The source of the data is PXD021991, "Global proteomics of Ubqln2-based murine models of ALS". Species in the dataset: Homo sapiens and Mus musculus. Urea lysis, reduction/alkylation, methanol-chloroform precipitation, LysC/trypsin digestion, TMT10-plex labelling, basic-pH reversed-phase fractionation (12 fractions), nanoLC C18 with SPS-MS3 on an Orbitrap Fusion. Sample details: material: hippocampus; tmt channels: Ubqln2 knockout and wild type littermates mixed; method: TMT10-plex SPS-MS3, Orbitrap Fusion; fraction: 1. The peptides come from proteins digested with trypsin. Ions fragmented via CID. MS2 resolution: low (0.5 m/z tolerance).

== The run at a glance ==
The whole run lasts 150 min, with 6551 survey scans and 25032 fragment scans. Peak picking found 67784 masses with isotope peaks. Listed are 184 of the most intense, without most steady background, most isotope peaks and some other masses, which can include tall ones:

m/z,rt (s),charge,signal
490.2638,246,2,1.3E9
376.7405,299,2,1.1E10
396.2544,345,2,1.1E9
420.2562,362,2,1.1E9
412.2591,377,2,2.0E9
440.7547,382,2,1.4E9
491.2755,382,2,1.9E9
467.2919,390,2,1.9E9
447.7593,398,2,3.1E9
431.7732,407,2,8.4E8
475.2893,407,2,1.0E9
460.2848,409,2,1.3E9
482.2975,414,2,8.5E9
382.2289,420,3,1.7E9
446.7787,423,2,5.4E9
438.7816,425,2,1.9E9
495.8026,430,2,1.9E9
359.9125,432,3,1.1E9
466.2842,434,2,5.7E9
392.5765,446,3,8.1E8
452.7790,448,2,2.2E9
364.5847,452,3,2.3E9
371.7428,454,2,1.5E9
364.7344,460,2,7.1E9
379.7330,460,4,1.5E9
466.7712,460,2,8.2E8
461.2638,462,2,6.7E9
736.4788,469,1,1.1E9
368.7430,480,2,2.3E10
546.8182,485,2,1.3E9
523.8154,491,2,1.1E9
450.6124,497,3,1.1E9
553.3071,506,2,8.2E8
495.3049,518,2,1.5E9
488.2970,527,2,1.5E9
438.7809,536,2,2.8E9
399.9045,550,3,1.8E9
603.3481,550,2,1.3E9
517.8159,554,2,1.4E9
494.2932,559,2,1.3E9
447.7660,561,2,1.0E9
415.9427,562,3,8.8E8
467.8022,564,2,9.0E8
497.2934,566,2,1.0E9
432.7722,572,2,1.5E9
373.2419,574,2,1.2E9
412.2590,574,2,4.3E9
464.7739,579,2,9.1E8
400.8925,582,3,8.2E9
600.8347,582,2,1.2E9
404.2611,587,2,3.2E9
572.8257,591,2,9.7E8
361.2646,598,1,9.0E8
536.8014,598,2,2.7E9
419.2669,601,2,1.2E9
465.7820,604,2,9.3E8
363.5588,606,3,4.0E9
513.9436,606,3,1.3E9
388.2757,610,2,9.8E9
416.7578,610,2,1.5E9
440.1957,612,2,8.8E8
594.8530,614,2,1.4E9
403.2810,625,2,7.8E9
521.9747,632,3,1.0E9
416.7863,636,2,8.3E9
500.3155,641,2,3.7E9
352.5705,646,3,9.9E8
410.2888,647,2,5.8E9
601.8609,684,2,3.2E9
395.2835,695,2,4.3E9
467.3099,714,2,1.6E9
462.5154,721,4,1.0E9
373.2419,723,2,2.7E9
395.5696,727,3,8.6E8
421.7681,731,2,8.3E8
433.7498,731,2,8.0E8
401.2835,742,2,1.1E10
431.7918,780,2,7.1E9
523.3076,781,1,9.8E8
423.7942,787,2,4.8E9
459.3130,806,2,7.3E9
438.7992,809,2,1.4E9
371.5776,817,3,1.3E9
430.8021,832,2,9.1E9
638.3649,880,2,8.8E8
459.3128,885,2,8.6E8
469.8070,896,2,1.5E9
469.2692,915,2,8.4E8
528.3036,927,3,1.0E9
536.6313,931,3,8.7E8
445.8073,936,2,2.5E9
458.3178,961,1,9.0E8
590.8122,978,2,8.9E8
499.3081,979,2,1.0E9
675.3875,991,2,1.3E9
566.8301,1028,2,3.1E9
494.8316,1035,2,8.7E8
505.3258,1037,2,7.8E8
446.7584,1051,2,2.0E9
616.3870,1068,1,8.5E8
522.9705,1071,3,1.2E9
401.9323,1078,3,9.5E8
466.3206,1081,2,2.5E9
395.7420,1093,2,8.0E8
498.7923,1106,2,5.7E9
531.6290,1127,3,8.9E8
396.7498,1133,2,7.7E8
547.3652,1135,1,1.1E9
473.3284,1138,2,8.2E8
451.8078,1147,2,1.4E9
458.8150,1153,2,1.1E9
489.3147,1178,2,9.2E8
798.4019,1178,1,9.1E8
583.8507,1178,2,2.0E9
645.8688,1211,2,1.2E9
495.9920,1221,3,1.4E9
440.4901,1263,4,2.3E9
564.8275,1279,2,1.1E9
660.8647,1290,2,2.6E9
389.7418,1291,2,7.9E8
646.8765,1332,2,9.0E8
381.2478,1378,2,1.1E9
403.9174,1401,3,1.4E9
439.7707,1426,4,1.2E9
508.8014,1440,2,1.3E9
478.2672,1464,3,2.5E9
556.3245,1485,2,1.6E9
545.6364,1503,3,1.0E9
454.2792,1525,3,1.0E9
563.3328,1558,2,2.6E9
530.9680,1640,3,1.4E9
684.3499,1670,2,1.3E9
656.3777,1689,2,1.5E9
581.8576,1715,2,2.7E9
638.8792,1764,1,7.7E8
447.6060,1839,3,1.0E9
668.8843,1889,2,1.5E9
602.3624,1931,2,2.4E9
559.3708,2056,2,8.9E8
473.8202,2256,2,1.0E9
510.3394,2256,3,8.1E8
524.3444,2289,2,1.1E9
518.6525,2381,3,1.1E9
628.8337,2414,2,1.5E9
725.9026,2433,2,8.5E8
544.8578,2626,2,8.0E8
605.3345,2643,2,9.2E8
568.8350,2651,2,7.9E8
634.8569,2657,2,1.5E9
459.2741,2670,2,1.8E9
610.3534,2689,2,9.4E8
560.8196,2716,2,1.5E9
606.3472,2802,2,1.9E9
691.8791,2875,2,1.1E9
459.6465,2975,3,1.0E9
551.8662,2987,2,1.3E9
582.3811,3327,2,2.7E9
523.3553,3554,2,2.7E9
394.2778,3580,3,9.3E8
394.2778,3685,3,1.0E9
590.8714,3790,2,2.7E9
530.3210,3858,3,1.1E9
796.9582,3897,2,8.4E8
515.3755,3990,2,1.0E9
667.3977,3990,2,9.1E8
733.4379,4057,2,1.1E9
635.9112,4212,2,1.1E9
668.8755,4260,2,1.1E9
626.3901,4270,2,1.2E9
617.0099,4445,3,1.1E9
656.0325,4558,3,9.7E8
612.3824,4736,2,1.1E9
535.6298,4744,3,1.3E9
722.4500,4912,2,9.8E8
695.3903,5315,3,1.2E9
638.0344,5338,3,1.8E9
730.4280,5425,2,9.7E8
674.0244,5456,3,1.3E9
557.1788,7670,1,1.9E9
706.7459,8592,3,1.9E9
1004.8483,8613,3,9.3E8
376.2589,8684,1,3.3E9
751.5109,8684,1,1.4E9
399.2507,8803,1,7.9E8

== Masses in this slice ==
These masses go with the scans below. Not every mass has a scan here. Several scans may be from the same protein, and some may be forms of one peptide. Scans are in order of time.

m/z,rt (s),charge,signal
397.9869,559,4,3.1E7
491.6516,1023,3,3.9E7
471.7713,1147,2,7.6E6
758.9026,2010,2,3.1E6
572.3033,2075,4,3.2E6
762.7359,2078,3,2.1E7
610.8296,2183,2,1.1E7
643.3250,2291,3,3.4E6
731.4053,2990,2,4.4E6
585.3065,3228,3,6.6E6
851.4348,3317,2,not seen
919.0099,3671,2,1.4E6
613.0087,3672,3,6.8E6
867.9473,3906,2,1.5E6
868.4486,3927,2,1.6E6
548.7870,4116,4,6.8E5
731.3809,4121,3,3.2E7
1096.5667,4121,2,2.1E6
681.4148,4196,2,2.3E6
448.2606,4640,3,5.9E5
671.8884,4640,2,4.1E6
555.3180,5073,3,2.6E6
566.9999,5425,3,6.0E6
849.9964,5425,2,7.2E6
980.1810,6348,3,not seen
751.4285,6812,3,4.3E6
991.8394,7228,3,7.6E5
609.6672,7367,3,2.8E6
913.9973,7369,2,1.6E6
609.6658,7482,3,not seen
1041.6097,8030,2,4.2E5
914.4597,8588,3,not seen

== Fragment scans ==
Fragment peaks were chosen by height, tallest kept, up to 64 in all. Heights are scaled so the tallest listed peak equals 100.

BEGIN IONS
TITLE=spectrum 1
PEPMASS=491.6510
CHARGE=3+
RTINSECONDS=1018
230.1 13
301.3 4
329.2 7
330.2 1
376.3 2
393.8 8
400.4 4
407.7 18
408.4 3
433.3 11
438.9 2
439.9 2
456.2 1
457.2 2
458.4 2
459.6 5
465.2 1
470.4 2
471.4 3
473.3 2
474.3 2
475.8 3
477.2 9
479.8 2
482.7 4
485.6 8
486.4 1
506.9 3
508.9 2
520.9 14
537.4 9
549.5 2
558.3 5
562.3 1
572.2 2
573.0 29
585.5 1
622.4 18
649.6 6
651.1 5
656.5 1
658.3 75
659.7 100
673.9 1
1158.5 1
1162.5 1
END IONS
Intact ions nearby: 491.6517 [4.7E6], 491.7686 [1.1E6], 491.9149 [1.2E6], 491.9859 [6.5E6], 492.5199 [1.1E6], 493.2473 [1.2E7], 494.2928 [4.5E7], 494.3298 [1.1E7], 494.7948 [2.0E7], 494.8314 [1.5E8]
Proposed sequence: [TMT6plex]-VAGK[TMT6plex]PEGK[TMT6plex]
Assignment confidence: 99%
Fragment annotation: a1 at 301.3, b1 at 329.2, y1 at 376.3, b2 at 400.4, b4^2 at 407.7, y2 at 433.3, y5^2 at 508.9, b6^2 at 520.9, y6^2 at 537.4, y7^2 at 573.0, y4 at 659.7

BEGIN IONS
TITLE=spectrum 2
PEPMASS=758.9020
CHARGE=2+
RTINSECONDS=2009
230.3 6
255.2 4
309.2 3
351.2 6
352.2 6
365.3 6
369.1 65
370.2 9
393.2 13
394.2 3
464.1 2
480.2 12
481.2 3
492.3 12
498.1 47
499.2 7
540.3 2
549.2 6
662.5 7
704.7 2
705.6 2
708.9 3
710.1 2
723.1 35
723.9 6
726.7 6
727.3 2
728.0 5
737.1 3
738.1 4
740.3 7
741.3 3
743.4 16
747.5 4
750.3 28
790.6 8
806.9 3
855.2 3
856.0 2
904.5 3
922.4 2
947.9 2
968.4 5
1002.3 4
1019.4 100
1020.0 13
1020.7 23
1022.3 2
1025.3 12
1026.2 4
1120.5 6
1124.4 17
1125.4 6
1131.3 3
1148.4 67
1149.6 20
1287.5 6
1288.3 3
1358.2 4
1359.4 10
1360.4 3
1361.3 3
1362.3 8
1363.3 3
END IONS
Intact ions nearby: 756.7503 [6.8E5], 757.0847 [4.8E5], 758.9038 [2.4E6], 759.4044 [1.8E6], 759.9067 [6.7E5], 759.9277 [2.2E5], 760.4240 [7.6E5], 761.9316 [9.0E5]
Proposed sequence: [TMT6plex]-YVGLQNDEPPR
Assignment confidence: 99%
Fragment annotation: y3-H2O at 351.2, a1 at 365.3, y3 at 369.1, y3 iso1 at 370.2, b1 at 393.2, b1 iso1 at 394.2, a2 at 464.1, y4-H2O at 480.2, b2 at 492.3, y4 at 498.1, y4 iso1 at 499.2, b3 at 549.2, b4 at 662.5, y6 at 727.3, b5 at 790.6, y7 at 855.2, b6 at 904.5, y8 at 968.4, b7-NH3 at 1002.3, b7 at 1019.4, y9 at 1025.3, y9 iso1 at 1026.2, a8 at 1120.5, y10 at 1124.4, y10 iso1 at 1125.4, b8 at 1148.4, b8 iso1 at 1149.6

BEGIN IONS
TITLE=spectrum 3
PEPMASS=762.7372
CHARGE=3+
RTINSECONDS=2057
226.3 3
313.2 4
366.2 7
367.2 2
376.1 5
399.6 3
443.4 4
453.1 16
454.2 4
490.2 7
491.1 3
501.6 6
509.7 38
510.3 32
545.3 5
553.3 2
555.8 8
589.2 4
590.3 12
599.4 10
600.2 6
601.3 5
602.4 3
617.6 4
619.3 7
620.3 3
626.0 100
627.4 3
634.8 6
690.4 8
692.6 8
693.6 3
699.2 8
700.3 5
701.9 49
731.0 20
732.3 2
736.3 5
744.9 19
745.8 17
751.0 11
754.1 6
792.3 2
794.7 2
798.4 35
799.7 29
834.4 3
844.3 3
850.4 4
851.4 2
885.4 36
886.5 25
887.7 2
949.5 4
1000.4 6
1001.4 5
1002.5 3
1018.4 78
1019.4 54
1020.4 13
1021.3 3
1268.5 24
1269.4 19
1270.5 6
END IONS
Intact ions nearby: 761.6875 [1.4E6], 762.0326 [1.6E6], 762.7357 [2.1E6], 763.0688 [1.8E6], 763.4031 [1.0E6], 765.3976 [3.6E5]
Proposed sequence: [TMT6plex]-NAGQVVSPQSAPAC[Carbamidomethyl]AENK[TMT6plex]
Assignment confidence: 99%
Fragment annotation: y2 at 490.2, y7^2 at 509.7, y8^2 at 545.3, b9^2 at 555.8, b10-H2O^2 at 590.3, b10^2 at 599.4, y3 at 619.3, y3 iso1 at 620.3, b11-H2O^2 at 626.0, b11^2 at 634.8, y4 at 690.4, b5 at 699.2, y12^2 at 744.9, b6 at 798.4, b15^2 at 834.4, y5 at 850.4, y5 iso1 at 851.4, b7 at 885.4, b7 iso1 at 886.5, y7-H2O at 1000.4, y7 at 1018.4, y7 iso1 at 1019.4, b11 at 1268.5, b11 iso1 at 1269.4

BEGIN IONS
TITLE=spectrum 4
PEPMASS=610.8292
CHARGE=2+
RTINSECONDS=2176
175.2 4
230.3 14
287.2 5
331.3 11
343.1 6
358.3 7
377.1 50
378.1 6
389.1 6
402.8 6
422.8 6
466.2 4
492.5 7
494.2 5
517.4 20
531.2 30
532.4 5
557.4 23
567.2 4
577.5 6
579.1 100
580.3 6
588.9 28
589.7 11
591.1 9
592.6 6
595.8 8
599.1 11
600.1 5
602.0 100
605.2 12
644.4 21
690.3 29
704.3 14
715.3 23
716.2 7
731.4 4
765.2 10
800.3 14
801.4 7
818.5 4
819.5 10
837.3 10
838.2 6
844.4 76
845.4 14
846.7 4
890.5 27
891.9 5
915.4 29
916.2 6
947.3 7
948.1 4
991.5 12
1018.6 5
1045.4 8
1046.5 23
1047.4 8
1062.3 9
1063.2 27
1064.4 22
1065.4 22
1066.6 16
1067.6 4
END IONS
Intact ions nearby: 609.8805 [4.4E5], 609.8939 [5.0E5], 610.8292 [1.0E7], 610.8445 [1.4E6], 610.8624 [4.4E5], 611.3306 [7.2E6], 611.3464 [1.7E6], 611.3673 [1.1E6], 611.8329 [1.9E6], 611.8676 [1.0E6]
Proposed sequence: [TMT6plex]-TAELAEAMR
Assignment confidence: 99%
Fragment annotation: y1 at 175.2, y3 at 377.1, y3 iso1 at 378.1, b3 at 531.2, b3 iso1 at 532.4, precursor-H2O^2 at 602.0, b4 at 644.4, y6 at 690.3, b5 at 715.3, b5 iso1 at 716.2, b6 at 844.4, b6 iso1 at 845.4, y8 at 890.5, b7 at 915.4, b7 iso1 at 916.2, b8 at 1046.5, b8 iso1 at 1047.4

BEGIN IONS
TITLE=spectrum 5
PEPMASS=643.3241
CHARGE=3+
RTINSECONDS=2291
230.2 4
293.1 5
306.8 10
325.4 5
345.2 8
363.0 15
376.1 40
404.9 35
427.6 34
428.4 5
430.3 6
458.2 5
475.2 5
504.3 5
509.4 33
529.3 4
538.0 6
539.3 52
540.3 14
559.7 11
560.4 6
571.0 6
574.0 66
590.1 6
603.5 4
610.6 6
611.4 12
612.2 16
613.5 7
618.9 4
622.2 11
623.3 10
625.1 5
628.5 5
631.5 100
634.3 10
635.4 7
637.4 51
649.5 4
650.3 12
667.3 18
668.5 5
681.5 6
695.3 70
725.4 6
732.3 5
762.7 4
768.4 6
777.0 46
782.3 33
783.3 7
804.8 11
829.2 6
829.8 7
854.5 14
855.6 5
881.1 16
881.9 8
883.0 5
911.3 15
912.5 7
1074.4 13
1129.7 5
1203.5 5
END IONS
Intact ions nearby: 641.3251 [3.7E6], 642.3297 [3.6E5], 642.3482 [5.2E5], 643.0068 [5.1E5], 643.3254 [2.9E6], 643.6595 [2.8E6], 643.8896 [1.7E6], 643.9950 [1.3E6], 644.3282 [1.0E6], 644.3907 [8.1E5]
Proposed sequence: [TMT6plex]-MNHLEYEDQYK[TMT6plex]
Assignment confidence: 99%
Fragment annotation: b3^2 at 306.8, b4^2 at 363.0, y1 at 376.1, b5^2 at 427.6, b2 at 475.2, b6^2 at 509.4, y2 at 539.3, y2 iso1 at 540.3, b7^2 at 574.0, b3 at 612.2, b8-H2O^2 at 622.2, b8^2 at 631.5, precursor-H2O^3 at 637.4, y3 at 667.3, y3 iso1 at 668.5, b9^2 at 695.3, b4 at 725.4, b10^2 at 777.0, y4 at 782.3, y4 iso1 at 783.3, b5 at 854.5, b5 iso1 at 855.6, y5 at 911.3, y5 iso1 at 912.5, y6 at 1074.4, y7 at 1203.5

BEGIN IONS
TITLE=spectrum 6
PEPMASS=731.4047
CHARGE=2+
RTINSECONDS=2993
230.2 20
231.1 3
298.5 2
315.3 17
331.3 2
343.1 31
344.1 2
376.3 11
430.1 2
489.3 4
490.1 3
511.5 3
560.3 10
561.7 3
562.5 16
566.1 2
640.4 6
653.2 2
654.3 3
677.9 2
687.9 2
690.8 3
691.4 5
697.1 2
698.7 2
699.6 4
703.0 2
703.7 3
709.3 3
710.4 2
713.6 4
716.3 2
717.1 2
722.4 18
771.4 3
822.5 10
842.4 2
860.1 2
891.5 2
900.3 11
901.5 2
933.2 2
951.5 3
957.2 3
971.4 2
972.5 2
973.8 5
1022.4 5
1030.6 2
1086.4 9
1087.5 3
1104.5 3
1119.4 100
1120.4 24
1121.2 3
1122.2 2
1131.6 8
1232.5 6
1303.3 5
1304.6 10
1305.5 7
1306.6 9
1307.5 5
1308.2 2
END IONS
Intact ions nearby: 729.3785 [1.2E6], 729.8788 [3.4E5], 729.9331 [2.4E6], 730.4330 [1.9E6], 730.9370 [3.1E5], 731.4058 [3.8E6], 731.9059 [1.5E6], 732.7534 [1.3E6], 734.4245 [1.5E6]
Proposed sequence: [TMT6plex]-LPAEMEGEK[TMT6plex]
Assignment confidence: 99%
Fragment annotation: a1 at 315.3, b1 at 343.1, y1 at 376.3, y8^2 at 560.3, y3 at 562.5, b4 at 640.4, y4 at 691.4, precursor-H2O^2 at 722.4, b5 at 771.4, y5 at 822.5, b6 at 900.3, y6 at 951.5, y7 at 1022.4, b8 at 1086.4, b8 iso1 at 1087.5, y8 at 1119.4, y8 iso1 at 1120.4

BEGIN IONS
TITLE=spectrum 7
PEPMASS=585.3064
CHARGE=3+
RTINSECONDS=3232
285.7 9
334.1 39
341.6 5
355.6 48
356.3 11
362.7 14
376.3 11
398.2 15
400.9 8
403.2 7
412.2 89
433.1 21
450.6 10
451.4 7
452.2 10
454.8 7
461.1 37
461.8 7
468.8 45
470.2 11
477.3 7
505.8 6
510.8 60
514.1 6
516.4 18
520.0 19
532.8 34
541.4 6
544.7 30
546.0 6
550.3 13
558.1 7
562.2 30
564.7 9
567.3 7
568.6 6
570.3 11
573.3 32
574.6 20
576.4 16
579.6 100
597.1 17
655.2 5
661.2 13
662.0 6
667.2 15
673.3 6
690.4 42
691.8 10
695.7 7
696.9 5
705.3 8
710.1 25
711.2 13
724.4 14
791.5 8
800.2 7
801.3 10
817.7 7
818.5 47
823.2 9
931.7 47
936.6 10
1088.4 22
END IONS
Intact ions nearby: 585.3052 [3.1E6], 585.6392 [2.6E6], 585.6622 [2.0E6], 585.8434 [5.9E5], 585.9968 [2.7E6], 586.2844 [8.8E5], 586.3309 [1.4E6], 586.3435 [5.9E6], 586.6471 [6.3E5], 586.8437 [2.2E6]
Proposed sequence: [TMT6plex]-DLN[Deamidated]HLLQQESGNR
Assignment confidence: 95%
Fragment annotation: b4^2 at 355.6, b5^2 at 412.2, y4 at 433.1, b6^2 at 468.8, b7^2 at 532.8, y5 at 562.2, b3 at 573.3, precursor-H2O^3 at 579.6, b8^2 at 597.1, b9^2 at 661.2, y6-NH3 at 673.3, y6 at 690.4, b4 at 710.1, b4 iso1 at 711.2, b11-H2O^2 at 724.4, y7-NH3 at 801.3, y7 at 818.5, b5 at 823.2, b6 at 936.6

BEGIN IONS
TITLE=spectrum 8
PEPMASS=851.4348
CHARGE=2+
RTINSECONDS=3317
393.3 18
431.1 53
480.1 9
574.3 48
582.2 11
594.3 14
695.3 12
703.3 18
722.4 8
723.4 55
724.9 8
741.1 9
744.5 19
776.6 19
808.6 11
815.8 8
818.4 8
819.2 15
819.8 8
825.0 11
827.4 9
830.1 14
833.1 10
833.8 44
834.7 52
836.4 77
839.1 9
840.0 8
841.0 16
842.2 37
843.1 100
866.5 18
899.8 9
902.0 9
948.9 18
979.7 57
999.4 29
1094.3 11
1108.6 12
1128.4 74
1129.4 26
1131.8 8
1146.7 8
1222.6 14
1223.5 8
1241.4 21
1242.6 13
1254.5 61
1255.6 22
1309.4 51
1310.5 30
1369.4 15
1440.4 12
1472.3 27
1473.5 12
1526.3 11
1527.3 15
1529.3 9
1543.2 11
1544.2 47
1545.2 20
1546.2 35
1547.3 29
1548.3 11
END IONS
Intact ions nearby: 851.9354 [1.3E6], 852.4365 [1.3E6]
Proposed sequence: [TMT6plex]-YSNELYELQASR
Assignment confidence: 99%
Fragment annotation: b1 at 393.3, b2 at 480.1, y5 at 574.3, b3 at 594.3, a4 at 695.3, y6 at 703.3, b4 at 723.4, b5-H2O at 818.4, b5-NH3 at 819.2, b5 at 836.4, precursor-H2O^2 at 842.2, y7 at 866.5, y8 at 979.7, b6 at 999.4, y9 at 1108.6, b7 at 1128.4, b7 iso1 at 1129.4, y10 at 1222.6, b8 at 1241.4, b8 iso1 at 1242.6, y11 at 1309.4, y11 iso1 at 1310.5, b9 at 1369.4

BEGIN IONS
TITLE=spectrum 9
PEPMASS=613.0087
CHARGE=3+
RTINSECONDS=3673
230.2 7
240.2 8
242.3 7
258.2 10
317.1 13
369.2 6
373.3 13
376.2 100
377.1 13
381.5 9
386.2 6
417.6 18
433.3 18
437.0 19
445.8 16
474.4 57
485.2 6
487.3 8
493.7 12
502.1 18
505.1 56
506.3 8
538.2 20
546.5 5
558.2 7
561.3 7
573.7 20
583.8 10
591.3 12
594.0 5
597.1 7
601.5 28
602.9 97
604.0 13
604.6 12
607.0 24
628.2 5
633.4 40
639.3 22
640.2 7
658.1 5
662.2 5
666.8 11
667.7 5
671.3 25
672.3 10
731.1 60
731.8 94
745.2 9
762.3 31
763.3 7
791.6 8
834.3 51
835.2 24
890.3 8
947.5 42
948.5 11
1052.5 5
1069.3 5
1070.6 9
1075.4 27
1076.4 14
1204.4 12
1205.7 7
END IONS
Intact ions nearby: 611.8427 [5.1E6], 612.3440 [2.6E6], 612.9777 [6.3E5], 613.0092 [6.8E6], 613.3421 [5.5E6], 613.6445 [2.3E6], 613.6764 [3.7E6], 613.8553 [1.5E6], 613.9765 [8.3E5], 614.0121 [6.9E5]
Proposed sequence: [TMT6plex]-DNVLYLQEQEK[TMT6plex]
Assignment confidence: 99%
Fragment annotation: a1 or y3^2 at 317.1, y1 at 376.2, y1 iso1 at 377.1, b5^2 at 417.6, y5^2 at 445.8, b6^2 at 474.4, y6-NH3^2 or y6-H2O^2 at 493.7, y6^2 at 502.1, y2 at 505.1, y2 iso1 at 506.3, b7^2 at 538.2, b3 at 558.2, y7^2 at 583.8, b8^2 at 602.9, precursor-H2O^3 at 607.0, y3 at 633.4, b9^2 at 666.8, b4 at 671.3, b4 iso1 at 672.3, b10^2 at 731.8, y4 at 762.3, y4 iso1 at 763.3, b5 at 834.3, b5 iso1 at 835.2, y5 at 890.3, b6 at 947.5, b6 iso1 at 948.5, b7 at 1075.4, b7 iso1 at 1076.4, b8 at 1204.4

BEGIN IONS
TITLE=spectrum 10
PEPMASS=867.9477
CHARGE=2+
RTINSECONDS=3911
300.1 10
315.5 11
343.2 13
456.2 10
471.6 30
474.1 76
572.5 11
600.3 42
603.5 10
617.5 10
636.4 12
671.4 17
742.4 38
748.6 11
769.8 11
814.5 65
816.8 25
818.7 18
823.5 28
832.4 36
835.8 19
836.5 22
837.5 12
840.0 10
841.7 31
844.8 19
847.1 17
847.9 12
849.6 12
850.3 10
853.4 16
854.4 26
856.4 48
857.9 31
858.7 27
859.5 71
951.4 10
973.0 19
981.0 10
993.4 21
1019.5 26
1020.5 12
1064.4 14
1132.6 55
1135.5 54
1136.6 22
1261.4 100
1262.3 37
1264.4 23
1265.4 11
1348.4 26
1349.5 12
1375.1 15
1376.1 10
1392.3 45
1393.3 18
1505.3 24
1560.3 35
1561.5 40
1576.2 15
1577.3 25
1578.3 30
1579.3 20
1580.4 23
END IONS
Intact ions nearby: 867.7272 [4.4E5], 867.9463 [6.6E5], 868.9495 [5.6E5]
Proposed sequence: [TMT6plex]-LQEAANYIESPDR
Assignment confidence: 99%
Fragment annotation: b1 at 343.2, y4-H2O at 456.2, y4 at 474.1, b3 at 600.3, b4 at 671.4, b5 at 742.4, b6 at 856.4, y8 at 993.4, b7 at 1019.5, b7 iso1 at 1020.5, y9 at 1064.4, b8 at 1132.6, y10 at 1135.5, y10 iso1 at 1136.6, b9 at 1261.4, b9 iso1 at 1262.3, y11 at 1264.4, y11 iso1 at 1265.4, y12 at 1392.3, y12 iso1 at 1393.3

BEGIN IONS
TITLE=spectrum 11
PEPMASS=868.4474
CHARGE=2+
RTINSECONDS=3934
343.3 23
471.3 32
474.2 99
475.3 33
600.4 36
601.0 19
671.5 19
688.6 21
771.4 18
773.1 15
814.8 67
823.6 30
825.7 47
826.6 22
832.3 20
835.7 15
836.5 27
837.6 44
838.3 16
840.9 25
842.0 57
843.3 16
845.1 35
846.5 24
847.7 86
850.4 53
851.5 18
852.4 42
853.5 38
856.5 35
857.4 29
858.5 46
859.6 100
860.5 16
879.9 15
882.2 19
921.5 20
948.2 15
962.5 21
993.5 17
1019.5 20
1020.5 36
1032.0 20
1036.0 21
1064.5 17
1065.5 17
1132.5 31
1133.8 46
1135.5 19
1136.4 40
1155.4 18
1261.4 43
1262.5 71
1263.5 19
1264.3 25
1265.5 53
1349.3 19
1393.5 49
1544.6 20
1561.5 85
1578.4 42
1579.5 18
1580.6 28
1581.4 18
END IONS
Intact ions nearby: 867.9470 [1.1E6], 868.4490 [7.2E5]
Proposed sequence: [TMT6plex]-LQEAANYIESPDR via the M+1 peak
Assignment confidence: 60%
Alternatives: [TMT6plex]-LQEAAN[Deamidated]YIESPDR - 40%
The 1 Da shift has two readings: isotope or deamidation.
Fragment annotation, taking the likeliest candidate: b1 at 343.3, b2 at 471.3, y4 at 474.2, y4 iso1 at 475.3, b3 at 600.4, b4 at 671.5, b6 at 856.5, y8 at 993.5, b7 at 1019.5, y9 at 1064.5, b8 at 1132.5, y10 at 1135.5

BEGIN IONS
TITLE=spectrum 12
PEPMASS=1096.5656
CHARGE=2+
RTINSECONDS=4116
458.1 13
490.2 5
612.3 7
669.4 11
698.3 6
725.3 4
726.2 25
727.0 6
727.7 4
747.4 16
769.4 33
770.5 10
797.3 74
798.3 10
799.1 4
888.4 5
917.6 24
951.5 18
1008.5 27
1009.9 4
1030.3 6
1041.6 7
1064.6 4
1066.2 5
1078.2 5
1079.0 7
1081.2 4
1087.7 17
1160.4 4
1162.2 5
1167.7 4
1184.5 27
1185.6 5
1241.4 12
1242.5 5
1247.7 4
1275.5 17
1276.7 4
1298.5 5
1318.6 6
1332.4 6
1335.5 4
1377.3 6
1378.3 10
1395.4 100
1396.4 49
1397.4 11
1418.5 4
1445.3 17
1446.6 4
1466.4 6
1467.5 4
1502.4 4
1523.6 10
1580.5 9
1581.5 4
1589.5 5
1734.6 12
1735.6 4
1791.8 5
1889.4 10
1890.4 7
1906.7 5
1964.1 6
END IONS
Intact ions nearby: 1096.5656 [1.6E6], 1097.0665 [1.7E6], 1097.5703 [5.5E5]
Proposed sequence: [TMT6plex]-GGGGPGGGAPGGPGLGLGSLGEER
Assignment confidence: 99%
Fragment annotation: b4 at 458.1, y4 at 490.2, b7 at 669.4, b8 at 726.2, y7 at 747.4, a9 at 769.4, b9 at 797.3, b9 iso1 at 798.3, y9 at 917.6, b11 at 951.5, b12 at 1008.5, y10 at 1030.3, precursor-H2O^2 at 1087.7, b14 at 1162.2, y12 at 1184.5, y12 iso1 at 1185.6, y13 at 1241.4, y13 iso1 at 1242.5, b15 at 1275.5, b15 iso1 at 1276.7, y14 at 1298.5, b16 at 1332.4, y15 at 1395.4, y15 iso1 at 1396.4, b17 at 1445.3, y16 at 1466.4, y16 iso1 at 1467.5, y17 at 1523.6, y18 at 1580.5, y18 iso1 at 1581.5, b19 at 1589.5, y20 at 1734.6, y20 iso1 at 1735.6, y21 at 1791.8

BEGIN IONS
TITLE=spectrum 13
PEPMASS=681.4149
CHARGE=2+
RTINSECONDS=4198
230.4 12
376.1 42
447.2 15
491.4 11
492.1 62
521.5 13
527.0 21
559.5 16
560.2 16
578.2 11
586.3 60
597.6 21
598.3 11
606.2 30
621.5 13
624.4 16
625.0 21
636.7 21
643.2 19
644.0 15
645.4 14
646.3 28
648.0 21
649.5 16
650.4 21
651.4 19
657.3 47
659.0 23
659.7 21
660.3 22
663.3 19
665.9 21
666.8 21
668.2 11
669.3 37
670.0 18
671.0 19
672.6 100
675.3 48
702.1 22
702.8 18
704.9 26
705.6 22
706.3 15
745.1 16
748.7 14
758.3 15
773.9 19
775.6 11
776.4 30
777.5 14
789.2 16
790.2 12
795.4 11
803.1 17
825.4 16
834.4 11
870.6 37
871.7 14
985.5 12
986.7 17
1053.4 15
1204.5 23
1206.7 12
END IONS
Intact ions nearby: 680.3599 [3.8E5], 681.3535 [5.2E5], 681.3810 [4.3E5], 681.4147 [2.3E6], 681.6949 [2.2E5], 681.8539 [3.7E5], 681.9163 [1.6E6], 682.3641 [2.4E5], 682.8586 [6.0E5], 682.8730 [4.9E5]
Proposed sequence: [TMT6plex]-FN[Deamidated]NVAPLK[TMT6plex]
Assignment confidence: 85%
Alternatives: [TMT6plex]-FNN[Deamidated]VAPLK[TMT6plex] - 15%
The peaks do not settle the modification site.
Fragment annotation, taking the likeliest candidate: y1 at 376.1, b2 at 492.1, a3 at 578.2, y3 at 586.3, b3 at 606.2, y4 at 657.3, precursor-H2O^2 at 672.6, b5-H2O at 758.3, b5 at 776.4, b5 iso1 at 777.5, y6 at 870.6, y6 iso1 at 871.7, y7 at 985.5

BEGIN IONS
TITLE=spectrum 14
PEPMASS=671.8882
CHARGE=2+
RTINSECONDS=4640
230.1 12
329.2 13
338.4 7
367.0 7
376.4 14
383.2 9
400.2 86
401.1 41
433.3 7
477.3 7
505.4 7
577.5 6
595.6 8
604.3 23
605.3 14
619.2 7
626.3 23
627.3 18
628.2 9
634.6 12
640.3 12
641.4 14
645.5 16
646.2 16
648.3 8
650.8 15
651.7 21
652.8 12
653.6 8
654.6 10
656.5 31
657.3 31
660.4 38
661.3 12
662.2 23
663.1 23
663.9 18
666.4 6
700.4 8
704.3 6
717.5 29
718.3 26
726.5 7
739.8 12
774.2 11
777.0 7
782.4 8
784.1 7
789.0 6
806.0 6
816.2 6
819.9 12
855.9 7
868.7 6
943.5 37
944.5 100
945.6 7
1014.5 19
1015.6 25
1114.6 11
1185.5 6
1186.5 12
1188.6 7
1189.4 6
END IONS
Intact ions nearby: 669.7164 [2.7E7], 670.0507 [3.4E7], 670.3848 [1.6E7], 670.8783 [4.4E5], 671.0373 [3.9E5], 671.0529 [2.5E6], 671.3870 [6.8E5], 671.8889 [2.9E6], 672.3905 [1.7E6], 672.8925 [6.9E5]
Proposed sequence: [TMT6plex]-VFQLPEPGAR
Assignment confidence: 90%
Fragment annotation: b1 at 329.2, y4-NH3 at 383.2, y4 at 400.2, b3 at 604.3, y6 at 626.3, b4-NH3 at 700.4, b4 at 717.5, b6 at 943.5, y9 at 1014.5

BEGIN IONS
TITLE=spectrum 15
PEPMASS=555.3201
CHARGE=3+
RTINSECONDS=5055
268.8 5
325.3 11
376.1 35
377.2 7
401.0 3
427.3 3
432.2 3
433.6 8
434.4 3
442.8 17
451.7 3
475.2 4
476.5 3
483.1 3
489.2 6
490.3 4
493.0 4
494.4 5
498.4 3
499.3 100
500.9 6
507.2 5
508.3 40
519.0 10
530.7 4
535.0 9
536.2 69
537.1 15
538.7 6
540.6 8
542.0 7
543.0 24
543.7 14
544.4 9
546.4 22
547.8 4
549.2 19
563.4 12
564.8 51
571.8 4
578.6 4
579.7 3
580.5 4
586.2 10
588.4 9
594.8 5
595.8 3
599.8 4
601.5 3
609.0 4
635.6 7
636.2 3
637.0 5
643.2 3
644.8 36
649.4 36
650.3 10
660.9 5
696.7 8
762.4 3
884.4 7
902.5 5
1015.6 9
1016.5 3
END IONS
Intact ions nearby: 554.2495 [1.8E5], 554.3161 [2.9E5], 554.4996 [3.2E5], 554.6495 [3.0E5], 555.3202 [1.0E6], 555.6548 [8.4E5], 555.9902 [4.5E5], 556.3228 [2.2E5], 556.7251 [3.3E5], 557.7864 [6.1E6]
Proposed sequence: [TMT6plex]-NQDLTTILC[Carbamidomethyl]K[TMT6plex]
Assignment confidence: 99%
Fragment annotation: y3^2 at 325.3, y1 at 376.1, y1 iso1 at 377.2, b6-H2O^2 at 442.8, b7-H2O^2 at 499.3, b7^2 at 508.3, y2 at 536.2, y2 iso1 at 537.1, b8^2 at 564.8, b9^2 at 644.8, y3 at 649.4, y3 iso1 at 650.3, y9^2 at 660.9, y4 at 762.4, b6 at 902.5, b7 at 1015.6, b7 iso1 at 1016.5

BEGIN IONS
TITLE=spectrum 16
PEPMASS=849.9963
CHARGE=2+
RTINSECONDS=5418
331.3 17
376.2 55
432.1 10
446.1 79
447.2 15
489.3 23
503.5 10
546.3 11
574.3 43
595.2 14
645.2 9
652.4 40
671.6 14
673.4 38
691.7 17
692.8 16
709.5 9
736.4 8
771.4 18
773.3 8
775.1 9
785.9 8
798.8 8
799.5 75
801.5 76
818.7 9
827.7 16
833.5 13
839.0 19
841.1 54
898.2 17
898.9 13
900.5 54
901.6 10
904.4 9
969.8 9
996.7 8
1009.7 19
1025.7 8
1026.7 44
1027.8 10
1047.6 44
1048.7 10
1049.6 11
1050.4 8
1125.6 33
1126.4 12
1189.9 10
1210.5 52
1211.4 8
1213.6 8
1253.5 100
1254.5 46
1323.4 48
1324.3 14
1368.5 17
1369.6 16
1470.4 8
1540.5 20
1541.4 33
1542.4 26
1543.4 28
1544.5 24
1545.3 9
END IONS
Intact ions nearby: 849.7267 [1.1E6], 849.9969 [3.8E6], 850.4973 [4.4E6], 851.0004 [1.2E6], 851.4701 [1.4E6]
Proposed sequence: [TMT6plex]-TDGAVQVFYIK[TMT6plex]
Assignment confidence: 99%
Fragment annotation: b1 at 331.3, y1 at 376.2, b2 at 446.1, b2 iso1 at 447.2, y2 at 489.3, b3 at 503.5, a4 at 546.3, b4 at 574.3, y3 at 652.4, b5 at 673.4, y4 at 799.5, b6 at 801.5, precursor-H2O^2 at 841.1, b7 at 900.5, b7 iso1 at 901.6, y6 at 1026.7, y6 iso1 at 1027.8, b8 at 1047.6, b8 iso1 at 1048.7, y7 at 1125.6, y7 iso1 at 1126.4, b9 at 1210.5, b9 iso1 at 1211.4, y9 at 1253.5, y9 iso1 at 1254.5

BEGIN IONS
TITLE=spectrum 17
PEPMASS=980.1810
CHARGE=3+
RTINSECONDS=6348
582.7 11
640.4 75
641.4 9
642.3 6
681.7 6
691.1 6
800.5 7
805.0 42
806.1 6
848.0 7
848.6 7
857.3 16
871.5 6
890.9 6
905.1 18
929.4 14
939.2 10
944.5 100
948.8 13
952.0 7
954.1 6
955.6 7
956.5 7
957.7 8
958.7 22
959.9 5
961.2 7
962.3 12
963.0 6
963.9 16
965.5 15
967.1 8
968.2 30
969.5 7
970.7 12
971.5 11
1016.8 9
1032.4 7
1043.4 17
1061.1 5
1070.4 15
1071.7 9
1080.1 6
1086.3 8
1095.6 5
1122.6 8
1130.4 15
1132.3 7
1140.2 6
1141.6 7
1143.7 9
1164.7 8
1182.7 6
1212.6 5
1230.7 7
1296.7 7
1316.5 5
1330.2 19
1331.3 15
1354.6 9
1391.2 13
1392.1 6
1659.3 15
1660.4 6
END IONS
Proposed sequence: [TMT6plex]-PNGIK[TMT6plex]PVDTLDSLSSVGSAYC[Carbamidomethyl]SGR
Assignment confidence: 99%
Fragment annotation: b7^2 at 582.7, b8^2 at 640.4, b11^2 at 805.0, b12^2 at 848.6, y8 at 857.3, b13^2 at 905.1, y9-NH3 or b14-H2O^2 at 939.2, b14^2 at 948.8, b16-H2O^2 at 1032.4, y10 at 1043.4, b17-H2O^2 at 1061.1, b17^2 at 1070.4, y11 at 1130.4, b20^2 at 1230.7, y13 at 1330.2, y13 iso1 at 1331.3, b22^2 at 1354.6

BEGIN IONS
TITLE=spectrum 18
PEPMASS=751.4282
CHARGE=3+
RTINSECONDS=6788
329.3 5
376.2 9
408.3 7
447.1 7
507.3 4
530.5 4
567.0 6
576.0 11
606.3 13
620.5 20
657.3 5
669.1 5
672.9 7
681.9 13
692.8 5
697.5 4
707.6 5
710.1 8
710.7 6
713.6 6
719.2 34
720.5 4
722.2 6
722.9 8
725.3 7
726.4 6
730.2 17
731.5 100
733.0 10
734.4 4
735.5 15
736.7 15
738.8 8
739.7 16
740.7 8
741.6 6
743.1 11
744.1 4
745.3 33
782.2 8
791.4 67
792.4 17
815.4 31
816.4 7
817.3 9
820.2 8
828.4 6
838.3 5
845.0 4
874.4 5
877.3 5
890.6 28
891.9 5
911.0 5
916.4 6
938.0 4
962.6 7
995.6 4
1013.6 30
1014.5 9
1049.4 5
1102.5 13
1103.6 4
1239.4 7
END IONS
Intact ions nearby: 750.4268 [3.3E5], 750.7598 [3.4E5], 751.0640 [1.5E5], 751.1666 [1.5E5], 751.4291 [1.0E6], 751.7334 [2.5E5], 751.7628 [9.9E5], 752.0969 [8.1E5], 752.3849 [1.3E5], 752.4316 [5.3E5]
Proposed sequence: [TMT6plex]-VFSLDVPDHPTPTGLAK[TMT6plex]
Assignment confidence: 99%
Fragment annotation: b1 at 329.3, y1 at 376.2, y6^2 at 408.3, y8^2 at 507.3, y9^2 at 576.0, b9^2 at 620.5, y11^2 at 681.9, b11^2 at 719.2, y12-NH3^2 or y12-H2O^2 at 722.9, y12^2 at 731.5, precursor-H2O^3 at 745.3, b5 at 791.4, b5 iso1 at 792.4, y6 at 815.4, y6 iso1 at 816.4, b6 at 890.6, y16^2 at 962.6, y8-H2O at 995.6, y8 at 1013.6, y8 iso1 at 1014.5, b8 at 1102.5, b8 iso1 at 1103.6

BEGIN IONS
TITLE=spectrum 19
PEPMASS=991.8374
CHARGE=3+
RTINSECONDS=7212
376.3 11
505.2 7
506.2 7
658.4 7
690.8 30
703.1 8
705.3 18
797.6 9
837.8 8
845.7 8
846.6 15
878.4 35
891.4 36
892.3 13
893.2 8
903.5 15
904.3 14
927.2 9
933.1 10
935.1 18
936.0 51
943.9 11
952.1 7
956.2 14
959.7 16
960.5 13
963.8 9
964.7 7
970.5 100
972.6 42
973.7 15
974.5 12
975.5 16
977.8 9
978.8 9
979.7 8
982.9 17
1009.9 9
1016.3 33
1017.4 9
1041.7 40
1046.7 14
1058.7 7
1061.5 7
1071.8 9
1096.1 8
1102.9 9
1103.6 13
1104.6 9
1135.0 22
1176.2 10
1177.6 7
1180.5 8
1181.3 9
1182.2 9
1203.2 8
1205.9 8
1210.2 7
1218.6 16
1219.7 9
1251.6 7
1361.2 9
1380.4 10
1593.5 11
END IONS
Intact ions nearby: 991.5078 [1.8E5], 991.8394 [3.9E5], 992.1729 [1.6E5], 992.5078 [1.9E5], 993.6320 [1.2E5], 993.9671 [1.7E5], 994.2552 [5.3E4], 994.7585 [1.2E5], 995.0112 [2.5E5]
Proposed sequence: [TMT6plex]-R[Deamidated]DFM[Oxidation]AALEAEPYDDIVGETVEK[TMT6plex]
Assignment confidence: 30%
Fragment annotation: y1 at 376.3, y2 at 505.2, b10^2 at 690.8, y4 at 705.3, y12^2 at 797.6, b13^2 at 878.4, y6 at 891.4, y6 iso1 at 892.3, b14^2 at 936.0, y7-H2O at 972.6, y7-H2O iso1 at 973.7, b16^2 at 1041.7, b17-H2O^2 at 1061.5, y8 at 1103.6, y8 iso1 at 1104.6, b18^2 at 1135.0, b8 at 1180.5, y9 at 1218.6, y9 iso1 at 1219.7, b9 at 1251.6, b10 at 1380.4

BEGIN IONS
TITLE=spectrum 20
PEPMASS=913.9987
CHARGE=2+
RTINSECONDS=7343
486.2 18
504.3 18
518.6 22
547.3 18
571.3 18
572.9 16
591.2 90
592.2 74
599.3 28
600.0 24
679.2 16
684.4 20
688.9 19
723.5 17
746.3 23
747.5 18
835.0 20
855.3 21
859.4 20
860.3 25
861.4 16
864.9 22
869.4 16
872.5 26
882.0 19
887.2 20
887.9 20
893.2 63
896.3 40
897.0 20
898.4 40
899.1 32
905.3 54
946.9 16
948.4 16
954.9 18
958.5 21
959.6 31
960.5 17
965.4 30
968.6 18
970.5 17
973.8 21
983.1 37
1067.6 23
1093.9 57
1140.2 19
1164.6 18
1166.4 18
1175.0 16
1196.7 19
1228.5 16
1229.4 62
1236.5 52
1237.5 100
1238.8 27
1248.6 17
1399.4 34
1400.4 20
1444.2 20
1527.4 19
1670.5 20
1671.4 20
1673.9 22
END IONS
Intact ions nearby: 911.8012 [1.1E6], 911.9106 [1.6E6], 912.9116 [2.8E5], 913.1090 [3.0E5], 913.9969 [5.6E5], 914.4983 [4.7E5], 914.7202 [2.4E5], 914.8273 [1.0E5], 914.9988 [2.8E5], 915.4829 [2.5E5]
Proposed sequence: [TMT6plex]-AQGIFLVYDISSER
Assignment confidence: 90%
Fragment annotation: b3 at 486.2, a4 at 571.3, y5 at 591.2, b4 at 599.3, b5 at 746.3, b6 at 859.4, y7 at 869.4, precursor-H2O^2 at 905.3, b7 at 958.5, y8 at 968.6, y10 at 1228.5, b9 at 1236.5

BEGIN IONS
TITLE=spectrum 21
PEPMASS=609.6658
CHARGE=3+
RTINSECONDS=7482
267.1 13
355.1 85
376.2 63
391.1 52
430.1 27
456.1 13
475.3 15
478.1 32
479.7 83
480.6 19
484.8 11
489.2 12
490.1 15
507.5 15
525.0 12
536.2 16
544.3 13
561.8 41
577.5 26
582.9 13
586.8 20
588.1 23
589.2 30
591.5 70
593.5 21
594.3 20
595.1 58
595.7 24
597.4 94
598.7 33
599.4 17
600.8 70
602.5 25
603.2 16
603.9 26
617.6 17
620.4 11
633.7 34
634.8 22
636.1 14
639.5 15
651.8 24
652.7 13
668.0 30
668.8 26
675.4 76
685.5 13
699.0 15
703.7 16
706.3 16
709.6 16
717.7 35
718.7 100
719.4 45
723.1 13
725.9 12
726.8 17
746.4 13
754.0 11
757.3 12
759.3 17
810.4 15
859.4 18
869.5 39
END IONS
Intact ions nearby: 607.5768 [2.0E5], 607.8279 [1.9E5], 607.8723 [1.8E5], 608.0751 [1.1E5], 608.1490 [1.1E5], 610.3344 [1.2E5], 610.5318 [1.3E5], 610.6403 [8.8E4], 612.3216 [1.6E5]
The same neutral mass as scan 20, at another charge, but 2 min later. Shared peaks include scan 20's b5, b6, y5 and y7.
Proposed sequence: [TMT6plex]-AQGIFLVYDISSER
Assignment confidence: 90%
Fragment annotation: y3 at 391.1, y4 at 478.1, b7^2 at 479.7, y8^2 at 484.8, b8^2 at 561.8, y5 at 591.5, precursor-H2O^3 at 603.9, b10^2 at 675.4, y6 at 706.3, b11^2 at 718.7, b5 at 746.4, b6 at 859.4, y7 at 869.5

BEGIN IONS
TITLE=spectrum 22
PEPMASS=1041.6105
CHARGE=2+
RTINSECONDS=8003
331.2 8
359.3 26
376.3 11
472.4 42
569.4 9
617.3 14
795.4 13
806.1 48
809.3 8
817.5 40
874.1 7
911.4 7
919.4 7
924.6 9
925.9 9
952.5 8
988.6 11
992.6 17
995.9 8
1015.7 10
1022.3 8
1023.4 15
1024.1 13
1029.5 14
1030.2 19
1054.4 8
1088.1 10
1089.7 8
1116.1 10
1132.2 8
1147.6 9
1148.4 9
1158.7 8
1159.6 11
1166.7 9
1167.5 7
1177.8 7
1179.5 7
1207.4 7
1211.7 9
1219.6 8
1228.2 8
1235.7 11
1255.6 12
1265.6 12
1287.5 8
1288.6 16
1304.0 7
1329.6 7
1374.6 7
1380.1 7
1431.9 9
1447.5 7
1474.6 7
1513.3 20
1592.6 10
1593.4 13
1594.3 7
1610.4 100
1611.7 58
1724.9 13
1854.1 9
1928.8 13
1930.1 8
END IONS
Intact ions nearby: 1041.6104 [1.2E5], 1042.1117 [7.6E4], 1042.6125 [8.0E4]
Proposed sequence: [TMT6plex]-ELPPEEELVSLQLK[TMT6plex]
Assignment confidence: 99%
Fragment annotation: a1 at 331.2, b1 or y1-NH3 at 359.3, y1 at 376.3, b2 at 472.4, b3 at 569.4, y3 at 617.3, b5 at 795.4, y12^2 at 806.1, y5 at 817.5, b6 at 924.6, y7 at 1029.5, b8-H2O at 1148.4, y8 at 1158.7, b8 at 1166.7, b8 iso1 at 1167.5, b9 at 1265.6, y9 at 1287.5, b11-H2O at 1447.5, y12 at 1610.4

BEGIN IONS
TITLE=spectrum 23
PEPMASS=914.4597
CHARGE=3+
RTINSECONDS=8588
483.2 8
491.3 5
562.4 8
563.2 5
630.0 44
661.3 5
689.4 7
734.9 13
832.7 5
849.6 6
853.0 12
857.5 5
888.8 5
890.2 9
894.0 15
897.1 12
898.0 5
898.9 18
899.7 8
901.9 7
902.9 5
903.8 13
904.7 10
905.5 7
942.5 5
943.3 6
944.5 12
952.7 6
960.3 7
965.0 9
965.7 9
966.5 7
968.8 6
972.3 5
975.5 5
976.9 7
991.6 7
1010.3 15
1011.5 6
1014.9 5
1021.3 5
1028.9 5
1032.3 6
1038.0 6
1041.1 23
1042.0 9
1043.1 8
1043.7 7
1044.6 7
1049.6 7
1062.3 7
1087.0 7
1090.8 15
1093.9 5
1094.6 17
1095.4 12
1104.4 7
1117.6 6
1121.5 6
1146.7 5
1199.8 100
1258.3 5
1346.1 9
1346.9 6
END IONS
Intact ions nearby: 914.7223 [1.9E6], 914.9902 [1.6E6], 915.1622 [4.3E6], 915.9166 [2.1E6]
Proposed sequence: [TMT6plex]-EENGVWVLN[Deamidated]DGNFDNFVADK[TMT6plex]
Assignment confidence: 15%
Alternatives: [TMT6plex]-EENGVWVLNDGNFDNFVADK[TMT6plex] via the M+1 peak - 15%; [TMT6plex]-EENGVWVLNDGN[Deamidated]FDNFVADK[TMT6plex] - 15%
Fragment annotation, taking the likeliest candidate: y2 at 491.3, y3 at 562.4, y4 at 661.3, b13^2 at 853.0, b6 at 944.5, b16^2 at 1041.1, b7 at 1043.7, b17^2 at 1090.8

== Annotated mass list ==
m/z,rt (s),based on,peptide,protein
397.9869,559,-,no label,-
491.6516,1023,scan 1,[TMT6plex]-VAGK[TMT6plex]PEGK[TMT6plex],Nav1
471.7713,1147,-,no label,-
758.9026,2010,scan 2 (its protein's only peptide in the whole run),[TMT6plex]-YVGLQNDEPPR,Bltp1 (rests on one peptide)
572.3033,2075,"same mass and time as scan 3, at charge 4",[TMT6plex]-NAGQVVSPQSAPAC[Carbamidomethyl]AENK[TMT6plex],Slc4a10
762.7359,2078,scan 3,[TMT6plex]-NAGQVVSPQSAPAC[Carbamidomethyl]AENK[TMT6plex],Slc4a10
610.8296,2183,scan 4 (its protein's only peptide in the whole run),[TMT6plex]-TAELAEAMR,Cntnap1 (rests on one peptide)
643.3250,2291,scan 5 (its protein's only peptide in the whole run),[TMT6plex]-MNHLEYEDQYK[TMT6plex],Rad21 (rests on one peptide)
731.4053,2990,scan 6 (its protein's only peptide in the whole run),[TMT6plex]-LPAEMEGEK[TMT6plex],Thg1l (rests on one peptide)
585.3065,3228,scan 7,[TMT6plex]-DLN[Deamidated]HLLQQESGNR,Erc2
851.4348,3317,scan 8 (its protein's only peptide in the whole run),[TMT6plex]-YSNELYELQASR,Hcfc2 (rests on one peptide)
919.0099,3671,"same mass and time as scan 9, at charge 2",[TMT6plex]-DNVLYLQEQEK[TMT6plex],Usp35
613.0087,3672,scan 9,[TMT6plex]-DNVLYLQEQEK[TMT6plex],Usp35
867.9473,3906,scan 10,[TMT6plex]-LQEAANYIESPDR,Nav1
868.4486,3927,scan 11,[TMT6plex]-LQEAANYIESPDR via the M+1 peak (uncertain),Nav1
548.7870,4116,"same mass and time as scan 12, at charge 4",[TMT6plex]-GGGGPGGGAPGGPGLGLGSLGEER,Nlgn2
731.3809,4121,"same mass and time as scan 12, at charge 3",[TMT6plex]-GGGGPGGGAPGGPGLGLGSLGEER,Nlgn2
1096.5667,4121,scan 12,[TMT6plex]-GGGGPGGGAPGGPGLGLGSLGEER,Nlgn2
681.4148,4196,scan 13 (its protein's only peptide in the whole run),[TMT6plex]-FN[Deamidated]NVAPLK[TMT6plex] (site uncertain),Cntnap1 (rests on one peptide)
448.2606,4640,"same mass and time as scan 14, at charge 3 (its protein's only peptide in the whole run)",[TMT6plex]-VFQLPEPGAR,Klhl26 (rests on one peptide)
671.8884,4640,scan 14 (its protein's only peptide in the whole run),[TMT6plex]-VFQLPEPGAR,Klhl26 (rests on one peptide)
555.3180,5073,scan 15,[TMT6plex]-NQDLTTILC[Carbamidomethyl]K[TMT6plex],Plxnc1
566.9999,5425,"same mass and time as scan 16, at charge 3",[TMT6plex]-TDGAVQVFYIK[TMT6plex],Plxnc1
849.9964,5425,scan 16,[TMT6plex]-TDGAVQVFYIK[TMT6plex],Plxnc1
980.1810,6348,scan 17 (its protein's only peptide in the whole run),[TMT6plex]-PNGIK[TMT6plex]PVDTLDSLSSVGSAYC[Carbamidomethyl]SGR,Trio (rests on one peptide)
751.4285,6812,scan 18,[TMT6plex]-VFSLDVPDHPTPTGLAK[TMT6plex],Elfn2
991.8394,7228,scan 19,[TMT6plex]-R[Deamidated]DFM[Oxidation]AALEAEPYDDIVGETVEK[TMT6plex] (only a guess),"Map4, if the peptide is right"
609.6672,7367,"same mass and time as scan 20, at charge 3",[TMT6plex]-AQGIFLVYDISSER,Rab15
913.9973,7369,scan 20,[TMT6plex]-AQGIFLVYDISSER,Rab15
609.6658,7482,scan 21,[TMT6plex]-AQGIFLVYDISSER,Rab15
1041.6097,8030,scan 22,[TMT6plex]-ELPPEEELVSLQLK[TMT6plex],Nlgn2
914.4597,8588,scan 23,[TMT6plex]-EENGVWVLN[Deamidated]DGNFDNFVADK[TMT6plex] (only a guess),"Pdia4, if the peptide is right"

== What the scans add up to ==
- Scans 1, 10 and 11: 2 peptides of Neuron navigator 1 (Nav1, Q8CH77). These scans cover residues 556-563 and 1851-1863 of its 1875 residues.
- Scans 4 and 13: 2 peptides of Contactin-associated protein 1 (Cntnap1, O54991). These scans cover residues 1216-1223 and 1233-1241 of its 1385 residues.
- Scans 12 and 22: 2 peptides of Neuroligin-2 (Nlgn2, Q69ZK9). These scans cover residues 17-40 and 736-749 of its 836 residues.
- Scans 15 and 16: 2 peptides of Plexin-C1 (Plxnc1, Q9QZC2). These scans cover residues 657-667 and 905-914 of its 1574 residues.